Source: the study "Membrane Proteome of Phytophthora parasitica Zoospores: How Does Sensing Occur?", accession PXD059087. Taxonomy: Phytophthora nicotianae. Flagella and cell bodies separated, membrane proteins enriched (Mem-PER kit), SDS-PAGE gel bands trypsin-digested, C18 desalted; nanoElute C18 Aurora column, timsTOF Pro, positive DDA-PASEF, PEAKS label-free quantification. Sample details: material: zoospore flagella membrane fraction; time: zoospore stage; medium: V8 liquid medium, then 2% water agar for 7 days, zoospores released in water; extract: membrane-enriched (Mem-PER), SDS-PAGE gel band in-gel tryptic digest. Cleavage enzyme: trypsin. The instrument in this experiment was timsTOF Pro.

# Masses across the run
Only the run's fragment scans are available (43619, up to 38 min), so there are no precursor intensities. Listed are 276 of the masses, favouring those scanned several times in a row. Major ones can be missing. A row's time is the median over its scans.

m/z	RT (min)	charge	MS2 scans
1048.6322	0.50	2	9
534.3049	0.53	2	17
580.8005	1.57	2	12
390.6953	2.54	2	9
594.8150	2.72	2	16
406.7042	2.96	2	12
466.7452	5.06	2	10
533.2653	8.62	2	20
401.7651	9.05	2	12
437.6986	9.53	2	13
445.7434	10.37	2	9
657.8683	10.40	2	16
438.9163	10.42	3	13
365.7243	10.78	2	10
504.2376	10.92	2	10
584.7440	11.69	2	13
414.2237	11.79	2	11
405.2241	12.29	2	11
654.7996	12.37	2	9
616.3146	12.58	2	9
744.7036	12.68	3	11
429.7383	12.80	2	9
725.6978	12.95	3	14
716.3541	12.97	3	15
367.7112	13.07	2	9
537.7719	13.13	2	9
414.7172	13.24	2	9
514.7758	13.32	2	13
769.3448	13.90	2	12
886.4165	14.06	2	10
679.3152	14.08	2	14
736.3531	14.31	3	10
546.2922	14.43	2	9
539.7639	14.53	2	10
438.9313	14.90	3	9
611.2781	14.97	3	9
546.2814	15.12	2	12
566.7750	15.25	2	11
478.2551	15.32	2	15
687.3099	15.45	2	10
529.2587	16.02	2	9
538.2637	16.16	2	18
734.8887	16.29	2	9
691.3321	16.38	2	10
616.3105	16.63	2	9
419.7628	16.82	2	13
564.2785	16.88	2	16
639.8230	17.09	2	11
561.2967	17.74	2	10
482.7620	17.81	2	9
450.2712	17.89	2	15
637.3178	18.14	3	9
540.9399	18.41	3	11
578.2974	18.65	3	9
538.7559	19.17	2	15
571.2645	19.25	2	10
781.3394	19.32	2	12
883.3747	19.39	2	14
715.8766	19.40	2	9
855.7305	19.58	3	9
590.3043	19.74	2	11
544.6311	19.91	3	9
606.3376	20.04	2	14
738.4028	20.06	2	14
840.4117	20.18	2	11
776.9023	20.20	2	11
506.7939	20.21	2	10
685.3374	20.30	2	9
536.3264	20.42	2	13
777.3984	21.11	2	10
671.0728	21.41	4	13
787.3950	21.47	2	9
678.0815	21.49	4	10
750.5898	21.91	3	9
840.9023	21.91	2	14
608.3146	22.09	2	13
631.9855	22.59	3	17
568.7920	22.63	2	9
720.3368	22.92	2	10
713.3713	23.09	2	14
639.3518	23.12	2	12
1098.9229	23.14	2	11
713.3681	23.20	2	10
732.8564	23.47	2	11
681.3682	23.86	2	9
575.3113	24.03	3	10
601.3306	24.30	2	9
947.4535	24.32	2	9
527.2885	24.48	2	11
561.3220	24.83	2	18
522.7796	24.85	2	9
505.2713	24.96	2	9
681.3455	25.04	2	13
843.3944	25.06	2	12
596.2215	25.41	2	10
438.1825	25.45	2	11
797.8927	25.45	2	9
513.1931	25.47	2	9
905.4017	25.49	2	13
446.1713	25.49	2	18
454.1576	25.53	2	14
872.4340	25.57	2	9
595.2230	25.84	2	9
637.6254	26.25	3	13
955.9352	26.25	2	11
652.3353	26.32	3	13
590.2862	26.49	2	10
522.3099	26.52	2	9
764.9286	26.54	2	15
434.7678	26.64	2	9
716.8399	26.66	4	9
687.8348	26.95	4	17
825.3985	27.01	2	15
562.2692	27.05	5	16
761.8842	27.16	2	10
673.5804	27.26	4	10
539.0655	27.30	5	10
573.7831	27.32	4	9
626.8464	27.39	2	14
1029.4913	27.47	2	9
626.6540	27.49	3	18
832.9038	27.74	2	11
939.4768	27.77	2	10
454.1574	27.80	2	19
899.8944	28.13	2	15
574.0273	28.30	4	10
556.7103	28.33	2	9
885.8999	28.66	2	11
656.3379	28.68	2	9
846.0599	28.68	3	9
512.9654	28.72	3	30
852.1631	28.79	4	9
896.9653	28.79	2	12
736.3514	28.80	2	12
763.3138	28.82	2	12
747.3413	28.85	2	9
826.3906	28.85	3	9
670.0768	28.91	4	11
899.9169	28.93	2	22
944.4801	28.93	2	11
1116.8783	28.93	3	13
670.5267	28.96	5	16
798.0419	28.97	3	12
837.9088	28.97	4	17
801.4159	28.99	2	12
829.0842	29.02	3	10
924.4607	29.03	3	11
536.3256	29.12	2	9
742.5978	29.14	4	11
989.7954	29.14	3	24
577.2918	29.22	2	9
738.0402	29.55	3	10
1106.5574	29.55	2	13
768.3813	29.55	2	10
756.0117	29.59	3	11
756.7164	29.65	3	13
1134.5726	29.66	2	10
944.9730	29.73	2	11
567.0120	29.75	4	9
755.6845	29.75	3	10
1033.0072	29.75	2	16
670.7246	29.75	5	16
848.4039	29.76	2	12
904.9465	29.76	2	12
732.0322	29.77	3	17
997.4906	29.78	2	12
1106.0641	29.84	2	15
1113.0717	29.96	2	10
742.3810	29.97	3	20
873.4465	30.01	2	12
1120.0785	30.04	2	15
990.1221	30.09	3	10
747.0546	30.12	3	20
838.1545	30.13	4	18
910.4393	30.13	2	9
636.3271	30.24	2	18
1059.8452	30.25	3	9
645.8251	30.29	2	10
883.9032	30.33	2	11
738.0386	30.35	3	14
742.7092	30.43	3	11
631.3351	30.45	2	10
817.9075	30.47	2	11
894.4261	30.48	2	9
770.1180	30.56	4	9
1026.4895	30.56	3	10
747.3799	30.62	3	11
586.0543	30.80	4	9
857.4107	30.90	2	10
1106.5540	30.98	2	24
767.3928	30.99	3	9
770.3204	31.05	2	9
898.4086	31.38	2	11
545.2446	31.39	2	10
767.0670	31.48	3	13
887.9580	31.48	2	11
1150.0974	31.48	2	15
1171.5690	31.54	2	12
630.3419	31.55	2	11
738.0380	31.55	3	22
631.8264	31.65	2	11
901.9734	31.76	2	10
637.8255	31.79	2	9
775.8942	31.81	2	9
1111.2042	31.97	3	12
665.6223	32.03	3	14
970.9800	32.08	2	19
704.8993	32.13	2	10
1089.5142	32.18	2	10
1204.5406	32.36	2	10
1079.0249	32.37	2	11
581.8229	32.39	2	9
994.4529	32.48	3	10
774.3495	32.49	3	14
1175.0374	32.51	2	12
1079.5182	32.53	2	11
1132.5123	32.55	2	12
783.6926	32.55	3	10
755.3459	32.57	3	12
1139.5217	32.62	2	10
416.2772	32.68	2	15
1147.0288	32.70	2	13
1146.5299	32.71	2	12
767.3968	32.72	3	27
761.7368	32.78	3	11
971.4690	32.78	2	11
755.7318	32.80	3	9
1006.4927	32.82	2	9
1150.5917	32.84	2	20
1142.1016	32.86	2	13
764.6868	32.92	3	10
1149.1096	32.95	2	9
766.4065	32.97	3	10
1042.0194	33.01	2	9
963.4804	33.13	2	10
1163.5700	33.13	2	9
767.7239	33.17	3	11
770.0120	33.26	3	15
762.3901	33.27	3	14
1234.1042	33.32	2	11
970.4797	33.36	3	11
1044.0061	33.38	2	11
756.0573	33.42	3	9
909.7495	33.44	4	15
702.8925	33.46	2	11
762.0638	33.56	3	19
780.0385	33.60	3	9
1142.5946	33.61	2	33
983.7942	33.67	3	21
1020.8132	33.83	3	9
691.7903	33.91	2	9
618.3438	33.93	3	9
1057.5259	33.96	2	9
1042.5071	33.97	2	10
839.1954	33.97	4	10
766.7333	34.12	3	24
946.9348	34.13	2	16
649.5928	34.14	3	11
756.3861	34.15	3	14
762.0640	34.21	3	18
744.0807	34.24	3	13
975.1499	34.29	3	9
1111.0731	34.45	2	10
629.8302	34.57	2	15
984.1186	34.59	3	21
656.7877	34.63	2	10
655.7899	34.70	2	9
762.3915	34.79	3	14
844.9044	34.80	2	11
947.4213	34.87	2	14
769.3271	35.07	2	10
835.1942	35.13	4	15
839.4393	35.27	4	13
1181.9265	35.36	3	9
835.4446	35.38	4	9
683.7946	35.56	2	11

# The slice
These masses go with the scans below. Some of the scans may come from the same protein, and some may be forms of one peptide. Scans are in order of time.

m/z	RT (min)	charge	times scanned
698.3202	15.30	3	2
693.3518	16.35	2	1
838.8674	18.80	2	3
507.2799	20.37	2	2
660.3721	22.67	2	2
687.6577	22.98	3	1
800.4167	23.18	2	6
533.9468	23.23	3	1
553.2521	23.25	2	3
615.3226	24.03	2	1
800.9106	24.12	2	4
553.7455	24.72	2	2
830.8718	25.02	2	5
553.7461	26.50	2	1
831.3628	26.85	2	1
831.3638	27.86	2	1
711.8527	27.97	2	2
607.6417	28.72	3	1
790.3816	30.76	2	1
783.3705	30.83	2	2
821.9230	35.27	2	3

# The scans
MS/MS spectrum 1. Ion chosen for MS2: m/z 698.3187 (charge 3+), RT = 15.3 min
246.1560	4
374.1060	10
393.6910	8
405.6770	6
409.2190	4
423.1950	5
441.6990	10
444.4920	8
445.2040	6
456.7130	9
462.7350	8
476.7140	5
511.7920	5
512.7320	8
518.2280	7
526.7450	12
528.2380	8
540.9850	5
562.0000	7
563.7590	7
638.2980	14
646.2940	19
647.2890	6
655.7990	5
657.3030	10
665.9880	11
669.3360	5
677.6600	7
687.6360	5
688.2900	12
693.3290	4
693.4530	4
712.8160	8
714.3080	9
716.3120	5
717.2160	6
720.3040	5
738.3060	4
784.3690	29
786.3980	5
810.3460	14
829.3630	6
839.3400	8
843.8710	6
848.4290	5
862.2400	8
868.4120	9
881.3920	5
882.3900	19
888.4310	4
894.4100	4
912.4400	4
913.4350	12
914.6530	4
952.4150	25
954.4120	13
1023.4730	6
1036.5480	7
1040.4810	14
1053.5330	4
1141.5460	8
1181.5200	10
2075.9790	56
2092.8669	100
Peaks accounted for:
ion	m/z
y2	246.1560
b6++	405.6770
y3	409.2190
y7++	456.7130
b8++	476.7140
b9-H2O++	518.2280
b11-H2O++	646.2940
b5	647.2890
y5	669.3360
b12++	712.8160
y6	784.3690
b6	810.3460
y7-CH4SO	848.4290
b7	881.3920
y7-H2O	894.4100
y7	912.4400
b8	952.4150
y8-NH3	1023.4730
y8	1040.4810
y9	1141.5460
b10	1181.5200
Best match: IM[+15.9949]RDDYAATQQDM[+15.9949]LYAR
P(correct): 99%
Not ruled out: none

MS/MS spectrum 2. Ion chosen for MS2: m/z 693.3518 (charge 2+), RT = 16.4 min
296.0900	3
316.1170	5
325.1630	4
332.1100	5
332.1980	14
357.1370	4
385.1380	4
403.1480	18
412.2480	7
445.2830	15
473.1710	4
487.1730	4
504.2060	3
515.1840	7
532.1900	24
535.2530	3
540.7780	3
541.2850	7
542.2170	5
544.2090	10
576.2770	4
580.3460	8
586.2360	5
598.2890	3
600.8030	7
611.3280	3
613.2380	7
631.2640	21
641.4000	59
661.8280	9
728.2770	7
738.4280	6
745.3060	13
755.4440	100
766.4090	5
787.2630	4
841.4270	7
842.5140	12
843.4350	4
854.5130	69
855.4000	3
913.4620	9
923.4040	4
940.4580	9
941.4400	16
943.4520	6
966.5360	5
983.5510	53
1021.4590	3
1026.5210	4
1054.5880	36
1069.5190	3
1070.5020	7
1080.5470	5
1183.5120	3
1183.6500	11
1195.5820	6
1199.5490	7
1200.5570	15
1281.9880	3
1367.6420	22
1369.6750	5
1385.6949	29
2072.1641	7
Peaks accounted for:
ion	m/z
internal DEA	316.1170
b3	332.1100
y3	332.1980
b4-H2O	385.1380
b4	403.1480
y4	445.2830
b5	532.1900
b6-H2O	613.2380
b6	631.2640
y6	641.4000
b7-NH3	728.2770
y7-NH3	738.4280
b7	745.3060
y7	755.4440
y8	854.5130
b9-H2O	923.4040
y9-NH3	966.5360
y9	983.5510
y10	1054.5880
y11	1183.6500
precursor	1385.6949
Best match: SDEAEVNPVIGQK
P(correct): 99%
Not ruled out: none

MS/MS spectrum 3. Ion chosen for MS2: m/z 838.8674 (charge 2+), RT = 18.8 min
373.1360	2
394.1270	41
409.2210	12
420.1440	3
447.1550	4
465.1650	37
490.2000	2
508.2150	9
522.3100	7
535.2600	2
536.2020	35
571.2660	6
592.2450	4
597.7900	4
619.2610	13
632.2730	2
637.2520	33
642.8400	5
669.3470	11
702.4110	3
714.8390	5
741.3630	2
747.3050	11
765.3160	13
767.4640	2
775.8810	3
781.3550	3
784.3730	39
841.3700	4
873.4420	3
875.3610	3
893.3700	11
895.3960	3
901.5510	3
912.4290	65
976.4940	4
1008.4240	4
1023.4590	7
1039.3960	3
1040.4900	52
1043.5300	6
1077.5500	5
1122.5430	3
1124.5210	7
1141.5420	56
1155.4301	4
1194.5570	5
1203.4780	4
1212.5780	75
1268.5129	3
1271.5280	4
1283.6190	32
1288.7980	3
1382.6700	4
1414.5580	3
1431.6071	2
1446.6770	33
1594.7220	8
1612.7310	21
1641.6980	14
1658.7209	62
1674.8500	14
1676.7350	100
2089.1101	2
Relative to scan 1, the neutral mass is about 416.21 Da lighter. The peaks in common include that scan's y3, y5, y6, y7, y8 and y9. Shifted by that mass: scan 1's b6 to 394.1270 (b3 here), b8 to 536.2020 (b5 here), b10 to 765.3160 (b7 here).
Peaks accounted for:
ion	m/z
b3	394.1270
y3	409.2210
b4-H2O	447.1550
b4	465.1650
y4	522.3100
b5	536.2020
y9++	571.2660
y10-H2O++	597.7900
b6	637.2520
y5	669.3470
y12-H2O++	714.8390
b7-H2O	747.3050
b7	765.3160
y13++	781.3550
y6	784.3730
b8-H2O	875.3610
b8	893.3700
y7-NH3	895.3960
y7	912.4290
y8-CH4SO	976.4940
y8-NH3	1023.4590
y8	1040.4900
y9-NH3	1124.5210
y9	1141.5420
b10	1155.4301
y10-H2O	1194.5570
y10	1212.5780
b11	1268.5129
y11	1283.6190
b12-NH3	1414.5580
y12	1446.6770
precursor	1676.7350
Best match: DDYAATQQDM[+15.9949]LYAR
P(correct): 99%
Not ruled out: none

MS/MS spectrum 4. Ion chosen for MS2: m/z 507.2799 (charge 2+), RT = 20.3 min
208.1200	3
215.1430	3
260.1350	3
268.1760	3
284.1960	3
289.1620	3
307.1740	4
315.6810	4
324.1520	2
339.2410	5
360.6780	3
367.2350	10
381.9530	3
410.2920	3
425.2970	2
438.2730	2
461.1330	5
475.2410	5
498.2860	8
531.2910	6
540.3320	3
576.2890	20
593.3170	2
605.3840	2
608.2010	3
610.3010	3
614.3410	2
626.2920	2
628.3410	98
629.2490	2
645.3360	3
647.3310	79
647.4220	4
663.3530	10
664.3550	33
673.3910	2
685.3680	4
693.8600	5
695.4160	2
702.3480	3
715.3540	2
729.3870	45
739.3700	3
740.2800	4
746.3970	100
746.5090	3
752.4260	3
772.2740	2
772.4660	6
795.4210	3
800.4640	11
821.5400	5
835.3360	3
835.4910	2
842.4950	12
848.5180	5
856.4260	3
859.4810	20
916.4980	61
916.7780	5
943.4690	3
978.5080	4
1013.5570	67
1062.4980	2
Peaks accounted for:
ion	m/z
internal IVA	284.1960
y2	289.1620
a4	339.2410
b4	367.2350
b5	438.2730
y3	475.2410
y4	576.2890
y5	647.3310
y6	746.3970
y7	859.4810
y8	916.4980
precursor	1013.5570
Best match: PGIVATWNR
P(correct): 99%
Not ruled out: none

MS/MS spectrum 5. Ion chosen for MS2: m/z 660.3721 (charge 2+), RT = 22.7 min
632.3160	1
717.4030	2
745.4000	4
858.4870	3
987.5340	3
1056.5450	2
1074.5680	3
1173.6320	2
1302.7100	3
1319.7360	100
Peaks accounted for:
ion	m/z
b5	632.3160
a6	717.4030
b6	745.4000
b7	858.4870
b8	987.5340
b9-H2O	1056.5450
b9	1074.5680
b10	1173.6320
precursor	1319.7360
Best match: RAEFQIIESVK
P(correct): 90%
Not ruled out: none

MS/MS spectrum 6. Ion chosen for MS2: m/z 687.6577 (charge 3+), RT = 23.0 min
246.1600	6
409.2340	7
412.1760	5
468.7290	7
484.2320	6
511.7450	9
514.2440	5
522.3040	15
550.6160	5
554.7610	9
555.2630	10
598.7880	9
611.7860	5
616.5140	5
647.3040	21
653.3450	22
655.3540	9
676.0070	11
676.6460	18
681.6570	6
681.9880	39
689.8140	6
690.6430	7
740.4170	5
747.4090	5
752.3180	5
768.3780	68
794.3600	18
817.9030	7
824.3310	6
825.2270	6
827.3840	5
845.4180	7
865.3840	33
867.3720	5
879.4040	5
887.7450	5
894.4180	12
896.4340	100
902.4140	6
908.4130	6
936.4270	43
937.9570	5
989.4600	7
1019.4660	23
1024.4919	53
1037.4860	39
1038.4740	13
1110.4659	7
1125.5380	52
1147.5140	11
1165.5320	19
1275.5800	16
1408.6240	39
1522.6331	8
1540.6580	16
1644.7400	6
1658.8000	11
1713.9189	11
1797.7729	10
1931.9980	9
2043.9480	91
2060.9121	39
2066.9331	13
Peaks accounted for:
ion	m/z
y2	246.1600
y4	522.3040
y9-NH3++	554.7610
y9-NH3++ M+1	555.2630
y10++	598.7880
b11++	647.3040
y5	653.3450
precursor-H2O+++	681.6570
precursor-NH3+++	681.9880
y6	768.3780
b6	794.3600
b7	865.3840
y7-NH3	879.4040
y7	896.4340
b15++	908.4130
b8	936.4270
b9-H2O	1019.4660
y8	1024.4919
b9	1037.4860
y9	1125.5380
b10-H2O	1147.5140
b10	1165.5320
b11-H2O	1275.5800
b12	1408.6240
b13-NH3	1522.6331
b15-H2O	1797.7729
Best match: IMRDDYAATQQDMLYAR
P(correct): 99%
Not ruled out: none

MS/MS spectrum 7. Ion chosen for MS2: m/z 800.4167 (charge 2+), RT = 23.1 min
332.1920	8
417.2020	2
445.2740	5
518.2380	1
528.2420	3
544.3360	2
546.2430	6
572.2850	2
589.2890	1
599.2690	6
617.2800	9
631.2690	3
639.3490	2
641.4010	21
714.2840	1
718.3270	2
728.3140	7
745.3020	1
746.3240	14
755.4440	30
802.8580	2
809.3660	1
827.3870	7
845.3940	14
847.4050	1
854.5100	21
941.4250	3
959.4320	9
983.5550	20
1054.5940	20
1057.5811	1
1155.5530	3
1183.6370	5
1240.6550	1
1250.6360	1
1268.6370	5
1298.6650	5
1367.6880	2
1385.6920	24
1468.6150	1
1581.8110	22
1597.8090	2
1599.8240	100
Relative to scan 2, this peptide measures about 214.13 Da heavier. The peaks in common include scan 2's y3, y4, y6, y7, y8, y9, y10 and y11. Moved by the same mass: that scan's b3 to 546.2430 (b5 here), b4 to 617.2800 (b6 here), b5 to 746.3240 (b7 here), b6 to 845.3940 (b8 here), b7 to 959.4320 (b9 here).
Peaks accounted for:
ion	m/z
y3	332.1920
b4	417.2020
y4	445.2740
b5	546.2430
a6	589.2890
b6-H2O	599.2690
b6	617.2800
y6	641.4010
a7	718.3270
b7-H2O	728.3140
b7	746.3240
y7	755.4440
b8-H2O	827.3870
b8	845.3940
y8	854.5100
b9-H2O	941.4250
b9	959.4320
y9	983.5550
y10	1054.5940
b11	1155.5530
y11	1183.6370
a12	1240.6550
b12-H2O	1250.6360
b12	1268.6370
y12	1298.6650
y13-H2O	1367.6880
y13	1385.6920
precursor	1599.8240
Best match: TLSDEAEVNPVIGQK
P(correct): 99%
Not ruled out: none

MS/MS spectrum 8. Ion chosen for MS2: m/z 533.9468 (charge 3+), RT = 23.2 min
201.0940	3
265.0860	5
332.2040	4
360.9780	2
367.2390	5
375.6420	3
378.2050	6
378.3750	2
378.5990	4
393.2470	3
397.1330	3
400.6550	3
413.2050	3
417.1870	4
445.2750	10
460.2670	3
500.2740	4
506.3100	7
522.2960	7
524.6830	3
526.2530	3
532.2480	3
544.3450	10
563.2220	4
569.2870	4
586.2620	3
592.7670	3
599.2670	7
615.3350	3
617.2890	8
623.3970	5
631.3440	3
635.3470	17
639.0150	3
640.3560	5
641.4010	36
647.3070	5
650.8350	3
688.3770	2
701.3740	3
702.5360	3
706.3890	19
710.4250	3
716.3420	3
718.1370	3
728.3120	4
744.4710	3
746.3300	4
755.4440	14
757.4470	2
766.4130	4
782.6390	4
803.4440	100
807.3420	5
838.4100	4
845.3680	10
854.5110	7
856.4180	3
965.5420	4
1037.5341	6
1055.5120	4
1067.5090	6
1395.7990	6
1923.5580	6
Same neutral mass as scan 7, at another charge and at about the same time. Shared peaks include scan 7's b6, b7, y4, y6, y7 and y8.
Peaks accounted for:
ion	m/z
y4	445.2750
y5	544.3450
b6-H2O	599.2670
b6	617.2890
y6	641.4010
b7-H2O	728.3120
b7	746.3300
y7	755.4440
y8	854.5110
y9-H2O	965.5420
Best match: TLSDEAEVNPVIGQK
P(correct): 90%
Not ruled out: none

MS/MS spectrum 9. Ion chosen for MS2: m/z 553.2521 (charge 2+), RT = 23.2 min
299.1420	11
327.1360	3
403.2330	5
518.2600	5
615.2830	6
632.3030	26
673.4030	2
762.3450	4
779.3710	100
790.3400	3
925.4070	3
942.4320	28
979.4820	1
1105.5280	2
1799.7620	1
Peaks accounted for:
ion	m/z
a2	299.1420
b2	327.1360
y3	403.2330
y4	518.2600
y5-NH3	615.2830
y5	632.3030
y6-NH3	762.3450
y6	779.3710
y7-NH3	925.4070
y7	942.4320
Best match: YYFNDLDR
P(correct): 99%
Not ruled out: none

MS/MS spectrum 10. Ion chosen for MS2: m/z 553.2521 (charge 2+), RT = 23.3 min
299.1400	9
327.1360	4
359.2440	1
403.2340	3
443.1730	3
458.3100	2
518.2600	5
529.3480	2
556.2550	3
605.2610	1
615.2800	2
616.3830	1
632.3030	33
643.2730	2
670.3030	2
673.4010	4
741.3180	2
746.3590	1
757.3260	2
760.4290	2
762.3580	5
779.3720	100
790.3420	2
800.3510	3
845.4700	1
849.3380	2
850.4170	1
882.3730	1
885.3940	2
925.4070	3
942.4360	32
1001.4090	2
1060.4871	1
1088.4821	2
The same precursor as scan 9 and at about the same time. The peaks in common include scan 9's b2, y3, y4, y5, y6 and y7.
Peaks accounted for:
ion	m/z
a2	299.1400
b2	327.1360
y3	403.2340
y4	518.2600
y5-NH3	615.2800
y5	632.3030
y6	779.3720
y7-NH3	925.4070
y7	942.4360
Best match: YYFNDLDR
P(correct): 99%
Not ruled out: none

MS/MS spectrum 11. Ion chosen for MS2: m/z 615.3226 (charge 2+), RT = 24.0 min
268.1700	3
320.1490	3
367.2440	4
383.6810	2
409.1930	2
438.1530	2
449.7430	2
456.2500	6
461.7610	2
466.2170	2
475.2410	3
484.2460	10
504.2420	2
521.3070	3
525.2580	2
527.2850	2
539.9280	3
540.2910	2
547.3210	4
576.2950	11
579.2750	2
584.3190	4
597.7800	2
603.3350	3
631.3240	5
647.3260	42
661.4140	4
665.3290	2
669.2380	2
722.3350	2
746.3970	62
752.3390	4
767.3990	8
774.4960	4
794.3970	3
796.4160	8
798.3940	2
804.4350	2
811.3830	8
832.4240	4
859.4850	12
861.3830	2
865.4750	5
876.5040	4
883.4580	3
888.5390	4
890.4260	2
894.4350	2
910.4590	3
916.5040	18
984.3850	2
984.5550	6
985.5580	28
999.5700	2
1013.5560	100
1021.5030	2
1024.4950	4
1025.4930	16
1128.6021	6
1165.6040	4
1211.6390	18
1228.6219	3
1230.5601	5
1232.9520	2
Relative to scan 4, this peptide measures about 216.09 Da heavier. The peaks in common include scan 4's y3, y4, y5, y6, y7 and y8.
Peaks accounted for:
ion	m/z
y8-H2O++	449.7430
a5	456.2500
y3	475.2410
b5	484.2460
y4	576.2950
y5	647.3260
y6	746.3970
y7	859.4850
y8	916.5040
y9	1013.5560
y10	1128.6021
Best match: TDPGIVATWNR
P(correct): 99%
Not ruled out: none

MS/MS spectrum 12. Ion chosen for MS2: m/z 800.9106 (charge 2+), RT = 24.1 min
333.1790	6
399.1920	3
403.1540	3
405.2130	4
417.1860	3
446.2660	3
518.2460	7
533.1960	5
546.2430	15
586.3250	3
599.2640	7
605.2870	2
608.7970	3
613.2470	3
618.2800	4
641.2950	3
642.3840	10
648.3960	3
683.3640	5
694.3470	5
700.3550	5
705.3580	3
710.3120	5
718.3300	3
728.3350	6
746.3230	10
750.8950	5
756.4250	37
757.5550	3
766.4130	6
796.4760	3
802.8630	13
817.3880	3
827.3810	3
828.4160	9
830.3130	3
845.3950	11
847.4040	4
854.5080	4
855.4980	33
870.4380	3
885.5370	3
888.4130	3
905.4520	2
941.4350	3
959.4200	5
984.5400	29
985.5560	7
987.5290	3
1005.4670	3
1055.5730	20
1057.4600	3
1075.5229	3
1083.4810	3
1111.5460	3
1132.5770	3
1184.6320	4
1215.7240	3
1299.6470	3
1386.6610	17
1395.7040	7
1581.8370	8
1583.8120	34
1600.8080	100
Compared with scan 7, the neutral mass is about 0.99 Da heavier. The peaks in common include scan 7's b5, b7, b8 and b9. Shifted by that mass: that scan's y3 to 333.1790, y4 to 446.2660, y6 to 642.3840, y7 to 756.4250, y8 to 855.4980.
Peaks accounted for:
ion	m/z
y3	333.1790
b4-H2O	399.1920
y4	446.2660
a5	518.2460
b5	546.2430
b6-H2O	599.2640
y6	642.3840
a7	718.3300
b7	746.3230
y7	756.4250
b8-H2O	827.3810
b8	845.3950
y8	855.4980
b9-H2O	941.4350
b9	959.4200
y9	984.5400
y10	1055.5730
y11	1184.6320
y12	1299.6470
y13	1386.6610
precursor	1600.8080
Best match: TLSDEAEVNPVIGQ[+0.9840]K
P(correct): 98%
Not ruled out: none

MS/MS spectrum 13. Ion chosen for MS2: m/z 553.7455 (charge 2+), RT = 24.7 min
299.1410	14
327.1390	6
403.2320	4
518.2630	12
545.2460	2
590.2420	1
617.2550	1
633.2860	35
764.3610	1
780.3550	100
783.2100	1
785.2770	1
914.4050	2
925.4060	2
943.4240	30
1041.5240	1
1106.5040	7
Relative to scan 9, this peptide measures about 0.99 Da heavier. Recurring here: scan 9's b2, y3 and y4. Shifted by that mass: scan 9's y5 to 633.2860, y6 to 780.3550, y7 to 943.4240.
Peaks accounted for:
ion	m/z
a2	299.1410
b2	327.1390
y3	403.2320
y4	518.2630
y5	633.2860
y6	780.3550
y7-H2O	925.4060
y7	943.4240
Best match: YYFN[+0.9840]DLDR
P(correct): 99%
Not ruled out: none

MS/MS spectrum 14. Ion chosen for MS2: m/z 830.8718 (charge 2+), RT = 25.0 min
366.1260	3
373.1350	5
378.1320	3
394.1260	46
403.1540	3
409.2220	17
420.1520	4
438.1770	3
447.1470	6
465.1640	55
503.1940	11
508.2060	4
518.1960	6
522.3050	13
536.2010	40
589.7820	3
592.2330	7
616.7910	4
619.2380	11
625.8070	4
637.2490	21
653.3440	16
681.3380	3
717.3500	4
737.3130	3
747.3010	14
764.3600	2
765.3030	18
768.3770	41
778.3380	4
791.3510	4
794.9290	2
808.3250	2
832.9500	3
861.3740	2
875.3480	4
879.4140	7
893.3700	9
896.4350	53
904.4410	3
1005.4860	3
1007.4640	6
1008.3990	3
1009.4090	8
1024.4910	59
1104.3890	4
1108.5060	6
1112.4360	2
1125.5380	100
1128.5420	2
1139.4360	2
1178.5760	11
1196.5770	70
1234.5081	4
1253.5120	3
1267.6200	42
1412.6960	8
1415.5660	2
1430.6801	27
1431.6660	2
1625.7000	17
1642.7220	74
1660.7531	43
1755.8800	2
Against scan 3, the neutral mass is about 15.99 Da lighter. The peaks in common include scan 3's b3, b4, b5, b6, b7, b8, y3 and y4. Moved by the same mass: scan 3's b10 to 1139.4360, y5 to 653.3440, y6 to 768.3770, y7 to 896.4350, y8 to 1024.4910.
Peaks accounted for:
ion	m/z
a3	366.1260
b3	394.1260
y3	409.2220
b4-H2O	447.1470
b4	465.1640
internal QQDM	503.1940
a5	508.2060
b5-H2O	518.1960
y4	522.3050
b5	536.2010
y10-H2O++	589.7820
b6-H2O	619.2380
b6	637.2490
y5	653.3440
a7	737.3130
b7-H2O	747.3010
y13-H2O++	764.3600
b7	765.3030
y6	768.3770
b8-H2O	875.3480
y7-NH3	879.4140
b8	893.3700
y7	896.4350
y8-NH3	1007.4640
b9	1008.3990
y8	1024.4910
y9-NH3	1108.5060
y9	1125.5380
b10	1139.4360
y10-H2O	1178.5760
y10	1196.5770
b11-H2O	1234.5081
y11	1267.6200
y12	1430.6801
Best match: DDYAATQQDMLYAR
P(correct): 99%
Not ruled out: none

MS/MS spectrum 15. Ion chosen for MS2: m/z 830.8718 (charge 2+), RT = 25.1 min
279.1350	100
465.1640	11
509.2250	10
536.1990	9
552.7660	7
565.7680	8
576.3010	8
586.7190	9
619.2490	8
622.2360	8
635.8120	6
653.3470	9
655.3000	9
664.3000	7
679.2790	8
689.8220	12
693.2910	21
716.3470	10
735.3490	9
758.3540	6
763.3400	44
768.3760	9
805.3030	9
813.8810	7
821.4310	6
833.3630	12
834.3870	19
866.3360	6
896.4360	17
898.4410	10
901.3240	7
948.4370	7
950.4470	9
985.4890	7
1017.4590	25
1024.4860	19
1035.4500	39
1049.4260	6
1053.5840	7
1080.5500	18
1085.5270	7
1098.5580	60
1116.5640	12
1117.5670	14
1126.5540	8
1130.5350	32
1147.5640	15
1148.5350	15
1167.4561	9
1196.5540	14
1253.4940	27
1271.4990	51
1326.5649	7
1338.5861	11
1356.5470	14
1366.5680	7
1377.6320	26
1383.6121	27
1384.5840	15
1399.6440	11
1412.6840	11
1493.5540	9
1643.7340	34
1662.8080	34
Same precursor as scan 14 and at about the same time. Shared peaks include that scan's b4, b5, y5, y6, y7 and y8.
Peaks accounted for:
ion	m/z
b4	465.1640
b5	536.1990
y5	653.3470
y6	768.3760
y7	896.4360
y8	1024.4860
y12-H2O	1412.6840
Best match: DDYAATQQDMLYAR
P(correct): 90%
Not ruled out: none

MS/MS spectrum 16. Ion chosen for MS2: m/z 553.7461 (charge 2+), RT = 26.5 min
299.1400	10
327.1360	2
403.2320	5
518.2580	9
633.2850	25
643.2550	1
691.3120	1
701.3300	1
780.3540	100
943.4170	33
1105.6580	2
Same precursor as scan 13, but 2 min later. Recurring here: scan 13's b2, y3, y4, y5, y6 and y7.
Peaks accounted for:
ion	m/z
a2	299.1400
b2	327.1360
y3	403.2320
y4	518.2580
y5	633.2850
y6	780.3540
y7	943.4170
Best match: YYFN[+0.9840]DLDR
P(correct): 99%
Not ruled out: none

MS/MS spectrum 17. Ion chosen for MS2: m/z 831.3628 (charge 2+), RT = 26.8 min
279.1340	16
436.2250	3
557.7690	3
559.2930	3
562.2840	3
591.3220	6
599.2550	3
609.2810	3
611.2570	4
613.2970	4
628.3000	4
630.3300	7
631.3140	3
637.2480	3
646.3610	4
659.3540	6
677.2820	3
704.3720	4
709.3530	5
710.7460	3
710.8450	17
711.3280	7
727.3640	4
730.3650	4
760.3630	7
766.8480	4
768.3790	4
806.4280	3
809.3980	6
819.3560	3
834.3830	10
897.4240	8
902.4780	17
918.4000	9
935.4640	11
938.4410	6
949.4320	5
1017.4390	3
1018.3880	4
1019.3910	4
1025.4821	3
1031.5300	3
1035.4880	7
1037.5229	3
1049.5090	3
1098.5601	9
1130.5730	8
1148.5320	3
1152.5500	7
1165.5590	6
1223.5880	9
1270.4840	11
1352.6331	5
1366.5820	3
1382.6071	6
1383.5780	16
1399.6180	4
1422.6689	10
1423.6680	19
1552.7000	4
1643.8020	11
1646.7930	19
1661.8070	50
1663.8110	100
Peaks accounted for:
ion	m/z
b6	637.2480
y6	768.3790
y7	897.4240
y8	1025.4821
Best match: DDYAATQQ[+0.9840]DMLYAR
P(correct): 35%
Not ruled out: anything else, 65%

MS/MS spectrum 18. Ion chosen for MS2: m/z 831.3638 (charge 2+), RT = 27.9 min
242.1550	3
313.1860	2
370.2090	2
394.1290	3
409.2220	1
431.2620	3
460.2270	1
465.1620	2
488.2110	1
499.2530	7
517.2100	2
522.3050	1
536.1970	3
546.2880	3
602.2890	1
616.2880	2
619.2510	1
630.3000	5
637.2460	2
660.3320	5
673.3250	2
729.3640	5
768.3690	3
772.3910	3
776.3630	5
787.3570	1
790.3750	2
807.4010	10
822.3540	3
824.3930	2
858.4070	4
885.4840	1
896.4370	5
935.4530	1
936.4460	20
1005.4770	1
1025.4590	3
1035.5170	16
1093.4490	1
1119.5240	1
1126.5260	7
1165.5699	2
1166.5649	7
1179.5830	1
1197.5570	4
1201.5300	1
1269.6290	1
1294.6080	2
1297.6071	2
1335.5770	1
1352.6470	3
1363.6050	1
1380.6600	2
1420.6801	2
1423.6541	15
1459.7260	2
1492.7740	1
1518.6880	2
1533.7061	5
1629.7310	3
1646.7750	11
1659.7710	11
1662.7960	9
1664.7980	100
Relative to scan 14, this peptide measures about 0.98 Da heavier. Shared peaks include that scan's b3, b4, b5, b6, y3, y4, y6 and y7. Shifted by that mass: that scan's y8 to 1025.4590, y9 to 1126.5260, y10 to 1197.5570.
Peaks accounted for:
ion	m/z
b3	394.1290
y3	409.2220
b4	465.1620
y4	522.3050
b5	536.1970
b6	637.2460
y6	768.3690
precursor-H2O++	822.3540
y7	896.4370
y8	1025.4590
y9	1126.5260
y10	1197.5570
Best match: DDYAATQ[+0.9840]QDMLYAR
P(correct): 85%
Not ruled out: anything else, 15%

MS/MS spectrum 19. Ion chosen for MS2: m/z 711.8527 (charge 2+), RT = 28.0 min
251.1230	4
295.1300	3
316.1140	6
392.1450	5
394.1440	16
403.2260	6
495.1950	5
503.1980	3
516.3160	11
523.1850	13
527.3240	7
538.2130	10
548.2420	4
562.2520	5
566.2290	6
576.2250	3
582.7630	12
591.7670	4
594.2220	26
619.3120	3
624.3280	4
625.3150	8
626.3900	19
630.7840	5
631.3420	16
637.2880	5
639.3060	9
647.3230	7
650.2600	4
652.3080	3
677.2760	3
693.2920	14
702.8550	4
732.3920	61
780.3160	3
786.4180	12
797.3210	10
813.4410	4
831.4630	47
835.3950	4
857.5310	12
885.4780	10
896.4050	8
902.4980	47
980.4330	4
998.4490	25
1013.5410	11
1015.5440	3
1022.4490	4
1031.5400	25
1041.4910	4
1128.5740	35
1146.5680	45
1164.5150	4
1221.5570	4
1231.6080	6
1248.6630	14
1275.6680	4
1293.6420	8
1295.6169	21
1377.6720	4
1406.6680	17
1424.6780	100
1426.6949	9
Peaks accounted for:
ion	m/z
y2	295.1300
y3-H2O	392.1450
b5	527.3240
y4	538.2130
b6	626.3900
y5	637.2880
precursor-H2O++	702.8550
b7	786.4180
y6	797.3210
b8	885.4780
b9	1013.5410
b10	1128.5740
Best match: LKGEVVC[+57.0215]VQDFE
P(correct): 99%
Not ruled out: none

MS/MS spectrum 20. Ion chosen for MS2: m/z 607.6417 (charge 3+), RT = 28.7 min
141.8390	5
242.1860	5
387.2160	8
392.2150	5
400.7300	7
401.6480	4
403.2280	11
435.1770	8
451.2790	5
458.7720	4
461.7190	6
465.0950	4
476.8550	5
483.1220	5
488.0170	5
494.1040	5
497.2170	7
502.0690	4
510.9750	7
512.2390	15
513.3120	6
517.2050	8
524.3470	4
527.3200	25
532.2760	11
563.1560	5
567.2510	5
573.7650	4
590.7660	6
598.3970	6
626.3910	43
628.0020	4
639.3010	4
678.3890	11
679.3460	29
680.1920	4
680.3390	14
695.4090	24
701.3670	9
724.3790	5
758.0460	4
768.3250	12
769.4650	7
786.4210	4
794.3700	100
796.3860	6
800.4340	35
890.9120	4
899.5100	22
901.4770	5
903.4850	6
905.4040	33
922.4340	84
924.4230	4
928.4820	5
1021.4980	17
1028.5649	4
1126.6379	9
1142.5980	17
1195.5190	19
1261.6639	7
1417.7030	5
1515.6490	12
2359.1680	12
Peaks accounted for:
ion	m/z
b2	242.1860
y3	403.2280
y7++	461.7190
b5	527.3200
y4	532.2760
a6	598.3970
b6	626.3910
y10-NH3++	639.3010
y5	679.3460
y6	794.3700
b7	800.4340
b8	899.5100
y7-NH3	905.4040
y7	922.4340
y8	1021.4980
b10	1142.5980
Best match: LKGEVVC[+71.0371]VQDFEDIR
P(correct): 90%
Not ruled out: none

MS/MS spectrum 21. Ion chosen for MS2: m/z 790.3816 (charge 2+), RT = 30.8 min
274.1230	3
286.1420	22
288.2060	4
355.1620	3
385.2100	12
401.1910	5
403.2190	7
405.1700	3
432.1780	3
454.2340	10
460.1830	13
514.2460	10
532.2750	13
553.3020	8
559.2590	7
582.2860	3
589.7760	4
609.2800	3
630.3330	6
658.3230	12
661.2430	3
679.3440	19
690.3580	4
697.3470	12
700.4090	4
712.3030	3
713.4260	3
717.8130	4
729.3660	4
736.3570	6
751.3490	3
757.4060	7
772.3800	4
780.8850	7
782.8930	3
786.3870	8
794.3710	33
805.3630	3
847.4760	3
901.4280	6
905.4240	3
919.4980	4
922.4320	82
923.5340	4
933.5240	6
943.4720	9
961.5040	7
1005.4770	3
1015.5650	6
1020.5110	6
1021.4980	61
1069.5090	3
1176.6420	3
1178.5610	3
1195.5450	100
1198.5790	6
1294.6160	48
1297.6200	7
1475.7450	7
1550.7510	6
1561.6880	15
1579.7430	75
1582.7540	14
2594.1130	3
Relative to scan 20, this peptide measures about 241.15 Da lighter. Shared peaks include scan 20's y4, y5, y6, y7 and y8.
Peaks accounted for:
ion	m/z
internal VC[+71.0371]	274.1230
b3	286.1420
y2	288.2060
b4	385.2100
y4	532.2750
b5	559.2590
a6	630.3330
b6	658.3230
y5	679.3440
y11++	697.3470
b7	786.3870
y6	794.3710
y7	922.4320
y8	1021.4980
y9	1195.5450
y10	1294.6160
precursor	1579.7430
Best match: GEVVC[+71.0371]VQDFEDIR
P(correct): 90%
Not ruled out: none

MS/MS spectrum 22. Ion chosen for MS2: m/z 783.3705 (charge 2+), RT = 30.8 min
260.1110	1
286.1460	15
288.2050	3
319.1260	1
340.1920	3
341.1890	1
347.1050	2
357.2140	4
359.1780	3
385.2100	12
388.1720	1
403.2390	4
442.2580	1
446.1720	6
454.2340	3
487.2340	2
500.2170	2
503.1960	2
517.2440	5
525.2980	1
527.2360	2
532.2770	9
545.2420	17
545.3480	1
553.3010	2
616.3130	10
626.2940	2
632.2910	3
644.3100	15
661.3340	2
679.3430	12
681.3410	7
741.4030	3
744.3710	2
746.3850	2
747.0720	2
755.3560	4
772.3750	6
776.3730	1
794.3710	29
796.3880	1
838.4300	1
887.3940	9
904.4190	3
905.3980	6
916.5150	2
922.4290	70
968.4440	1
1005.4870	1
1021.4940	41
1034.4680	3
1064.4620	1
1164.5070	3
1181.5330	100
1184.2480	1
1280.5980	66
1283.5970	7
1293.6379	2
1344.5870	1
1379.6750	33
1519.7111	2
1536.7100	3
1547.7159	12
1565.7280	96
Against scan 21, this peptide measures about 14.02 Da lighter. Recurring here: that scan's b4, y2, y4, y5, y6, y7 and y8. Moved by the same mass: scan 21's b5 to 545.2420, b6 to 644.3100, b7 to 772.3750, y9 to 1181.5330, y10 to 1280.5980.
Peaks accounted for:
ion	m/z
y2	288.2050
a4	357.2140
internal VVC[+57.0215]	359.1780
b4	385.2100
internal VC[+57.0215]VQ	487.2340
internal C[+57.0215]VQD	503.1960
a5	517.2440
b5-H2O	527.2360
y4	532.2770
b5	545.2420
a6	616.3130
b6-H2O	626.2940
y10-NH3++	632.2910
b6	644.3100
y5-H2O	661.3340
y5	679.3430
y11-H2O++	681.3410
a7	744.3710
b7	772.3750
y6	794.3710
b8	887.3940
y7-H2O	904.4190
y7-NH3	905.3980
y7	922.4290
y8	1021.4940
b9	1034.4680
y9-NH3	1164.5070
y9	1181.5330
y10	1280.5980
y11	1379.6750
precursor	1565.7280
Best match: GEVVC[+57.0215]VQDFEDIR
P(correct): 99%
Not ruled out: none

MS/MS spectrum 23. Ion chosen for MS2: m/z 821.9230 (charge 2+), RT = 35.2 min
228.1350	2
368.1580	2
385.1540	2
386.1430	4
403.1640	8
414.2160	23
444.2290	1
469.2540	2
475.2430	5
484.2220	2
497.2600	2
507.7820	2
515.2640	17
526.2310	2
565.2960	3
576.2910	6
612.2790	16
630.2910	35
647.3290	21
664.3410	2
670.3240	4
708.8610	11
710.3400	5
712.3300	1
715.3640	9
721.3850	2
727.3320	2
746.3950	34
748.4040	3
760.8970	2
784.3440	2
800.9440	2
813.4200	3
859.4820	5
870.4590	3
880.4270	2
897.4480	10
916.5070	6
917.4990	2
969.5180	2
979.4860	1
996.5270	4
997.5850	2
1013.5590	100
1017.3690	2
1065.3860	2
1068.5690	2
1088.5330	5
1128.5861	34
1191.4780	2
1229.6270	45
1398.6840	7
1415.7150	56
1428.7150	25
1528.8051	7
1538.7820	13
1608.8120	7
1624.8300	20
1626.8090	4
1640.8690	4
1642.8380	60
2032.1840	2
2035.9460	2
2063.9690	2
Against scan 11, the neutral mass is about 413.20 Da heavier. Recurring here: scan 11's y3, y4, y5, y6, y7, y8, y9 and y10. Shifted by that mass: scan 11's b5 to 897.4480 (b8 here).
Peaks accounted for:
ion	m/z
b2	228.1350
internal WTD-H2O	385.1540
internal WTD	403.1640
b3	414.2160
y3	475.2430
b4	515.2640
y4	576.2910
b5-H2O	612.2790
b5	630.2910
y5	647.3290
y6	746.3950
y7	859.4820
b8-NH3	880.4270
b8	897.4480
y8	916.5070
b9-NH3	979.4860
b9	996.5270
y9	1013.5590
y10	1128.5861
y11	1229.6270
y12-NH3	1398.6840
y12	1415.7150
y13	1528.8051
precursor	1642.8380
Best match: NLWTDPGIVATWNR
P(correct): 99%
Not ruled out: none

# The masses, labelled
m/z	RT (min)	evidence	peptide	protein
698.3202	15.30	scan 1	IM[+15.9949]RDDYAATQQDM[+15.9949]LYAR	G-protein alpha subunit 1 (A0A0W8AZ82)
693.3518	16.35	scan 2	SDEAEVNPVIGQK	G-protein alpha subunit 1 (A0A0W8AZ82)
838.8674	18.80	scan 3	DDYAATQQDM[+15.9949]LYAR	G-protein alpha subunit 1 (A0A0W8AZ82)
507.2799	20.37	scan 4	PGIVATWNR	G-protein alpha subunit 1 (A0A0W8AZ82)
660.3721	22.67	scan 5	RAEFQIIESVK	G-protein alpha subunit 1 (A0A0W8AZ82)
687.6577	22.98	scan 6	IMRDDYAATQQDMLYAR	G-protein alpha subunit 1 (A0A0W8AZ82)
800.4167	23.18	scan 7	TLSDEAEVNPVIGQK	G-protein alpha subunit 1 (A0A0W8AZ82)
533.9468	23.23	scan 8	TLSDEAEVNPVIGQK	G-protein alpha subunit 1 (A0A0W8AZ82)
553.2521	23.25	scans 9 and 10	YYFNDLDR	G-protein alpha subunit 1 (A0A0W8AZ82)
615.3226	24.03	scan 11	TDPGIVATWNR	G-protein alpha subunit 1 (A0A0W8AZ82)
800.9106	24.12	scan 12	TLSDEAEVNPVIGQ[+0.9840]K	G-protein alpha subunit 1 (A0A0W8AZ82)
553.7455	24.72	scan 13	YYFN[+0.9840]DLDR	G-protein alpha subunit 1 (A0A0W8AZ82)
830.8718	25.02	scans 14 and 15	DDYAATQQDMLYAR	G-protein alpha subunit 1 (A0A0W8AZ82)
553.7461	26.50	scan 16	YYFN[+0.9840]DLDR	G-protein alpha subunit 1 (A0A0W8AZ82)
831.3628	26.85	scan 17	DDYAATQQ[+0.9840]DMLYAR (only a guess)	G-protein alpha subunit 1 (A0A0W8AZ82), if the peptide is right
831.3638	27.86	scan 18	DDYAATQ[+0.9840]QDMLYAR	G-protein alpha subunit 1 (A0A0W8AZ82)
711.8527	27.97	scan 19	LKGEVVC[+57.0215]VQDFE	G-protein alpha subunit 1 (A0A0W8AZ82)
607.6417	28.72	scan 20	LKGEVVC[+71.0371]VQDFEDIR	G-protein alpha subunit 1 (A0A0W8AZ82)
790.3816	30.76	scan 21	GEVVC[+71.0371]VQDFEDIR	G-protein alpha subunit 1 (A0A0W8AZ82)
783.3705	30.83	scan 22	GEVVC[+57.0215]VQDFEDIR	G-protein alpha subunit 1 (A0A0W8AZ82)
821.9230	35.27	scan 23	NLWTDPGIVATWNR	G-protein alpha subunit 1 (A0A0W8AZ82)

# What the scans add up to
- Scans 1, 2, 3, 4, 5, 6, 7, 8, 9, 10, 11, 12, 13, 14, 15, 16, 18, 19, 20, 21, 22 and 23: 12 peptides of G-protein alpha subunit 1 (AM587_10017707, A0A0W8AZ82). These scans cover residues 96-125 and 128-177 of its 355 residues. Scan 17 may belong here too.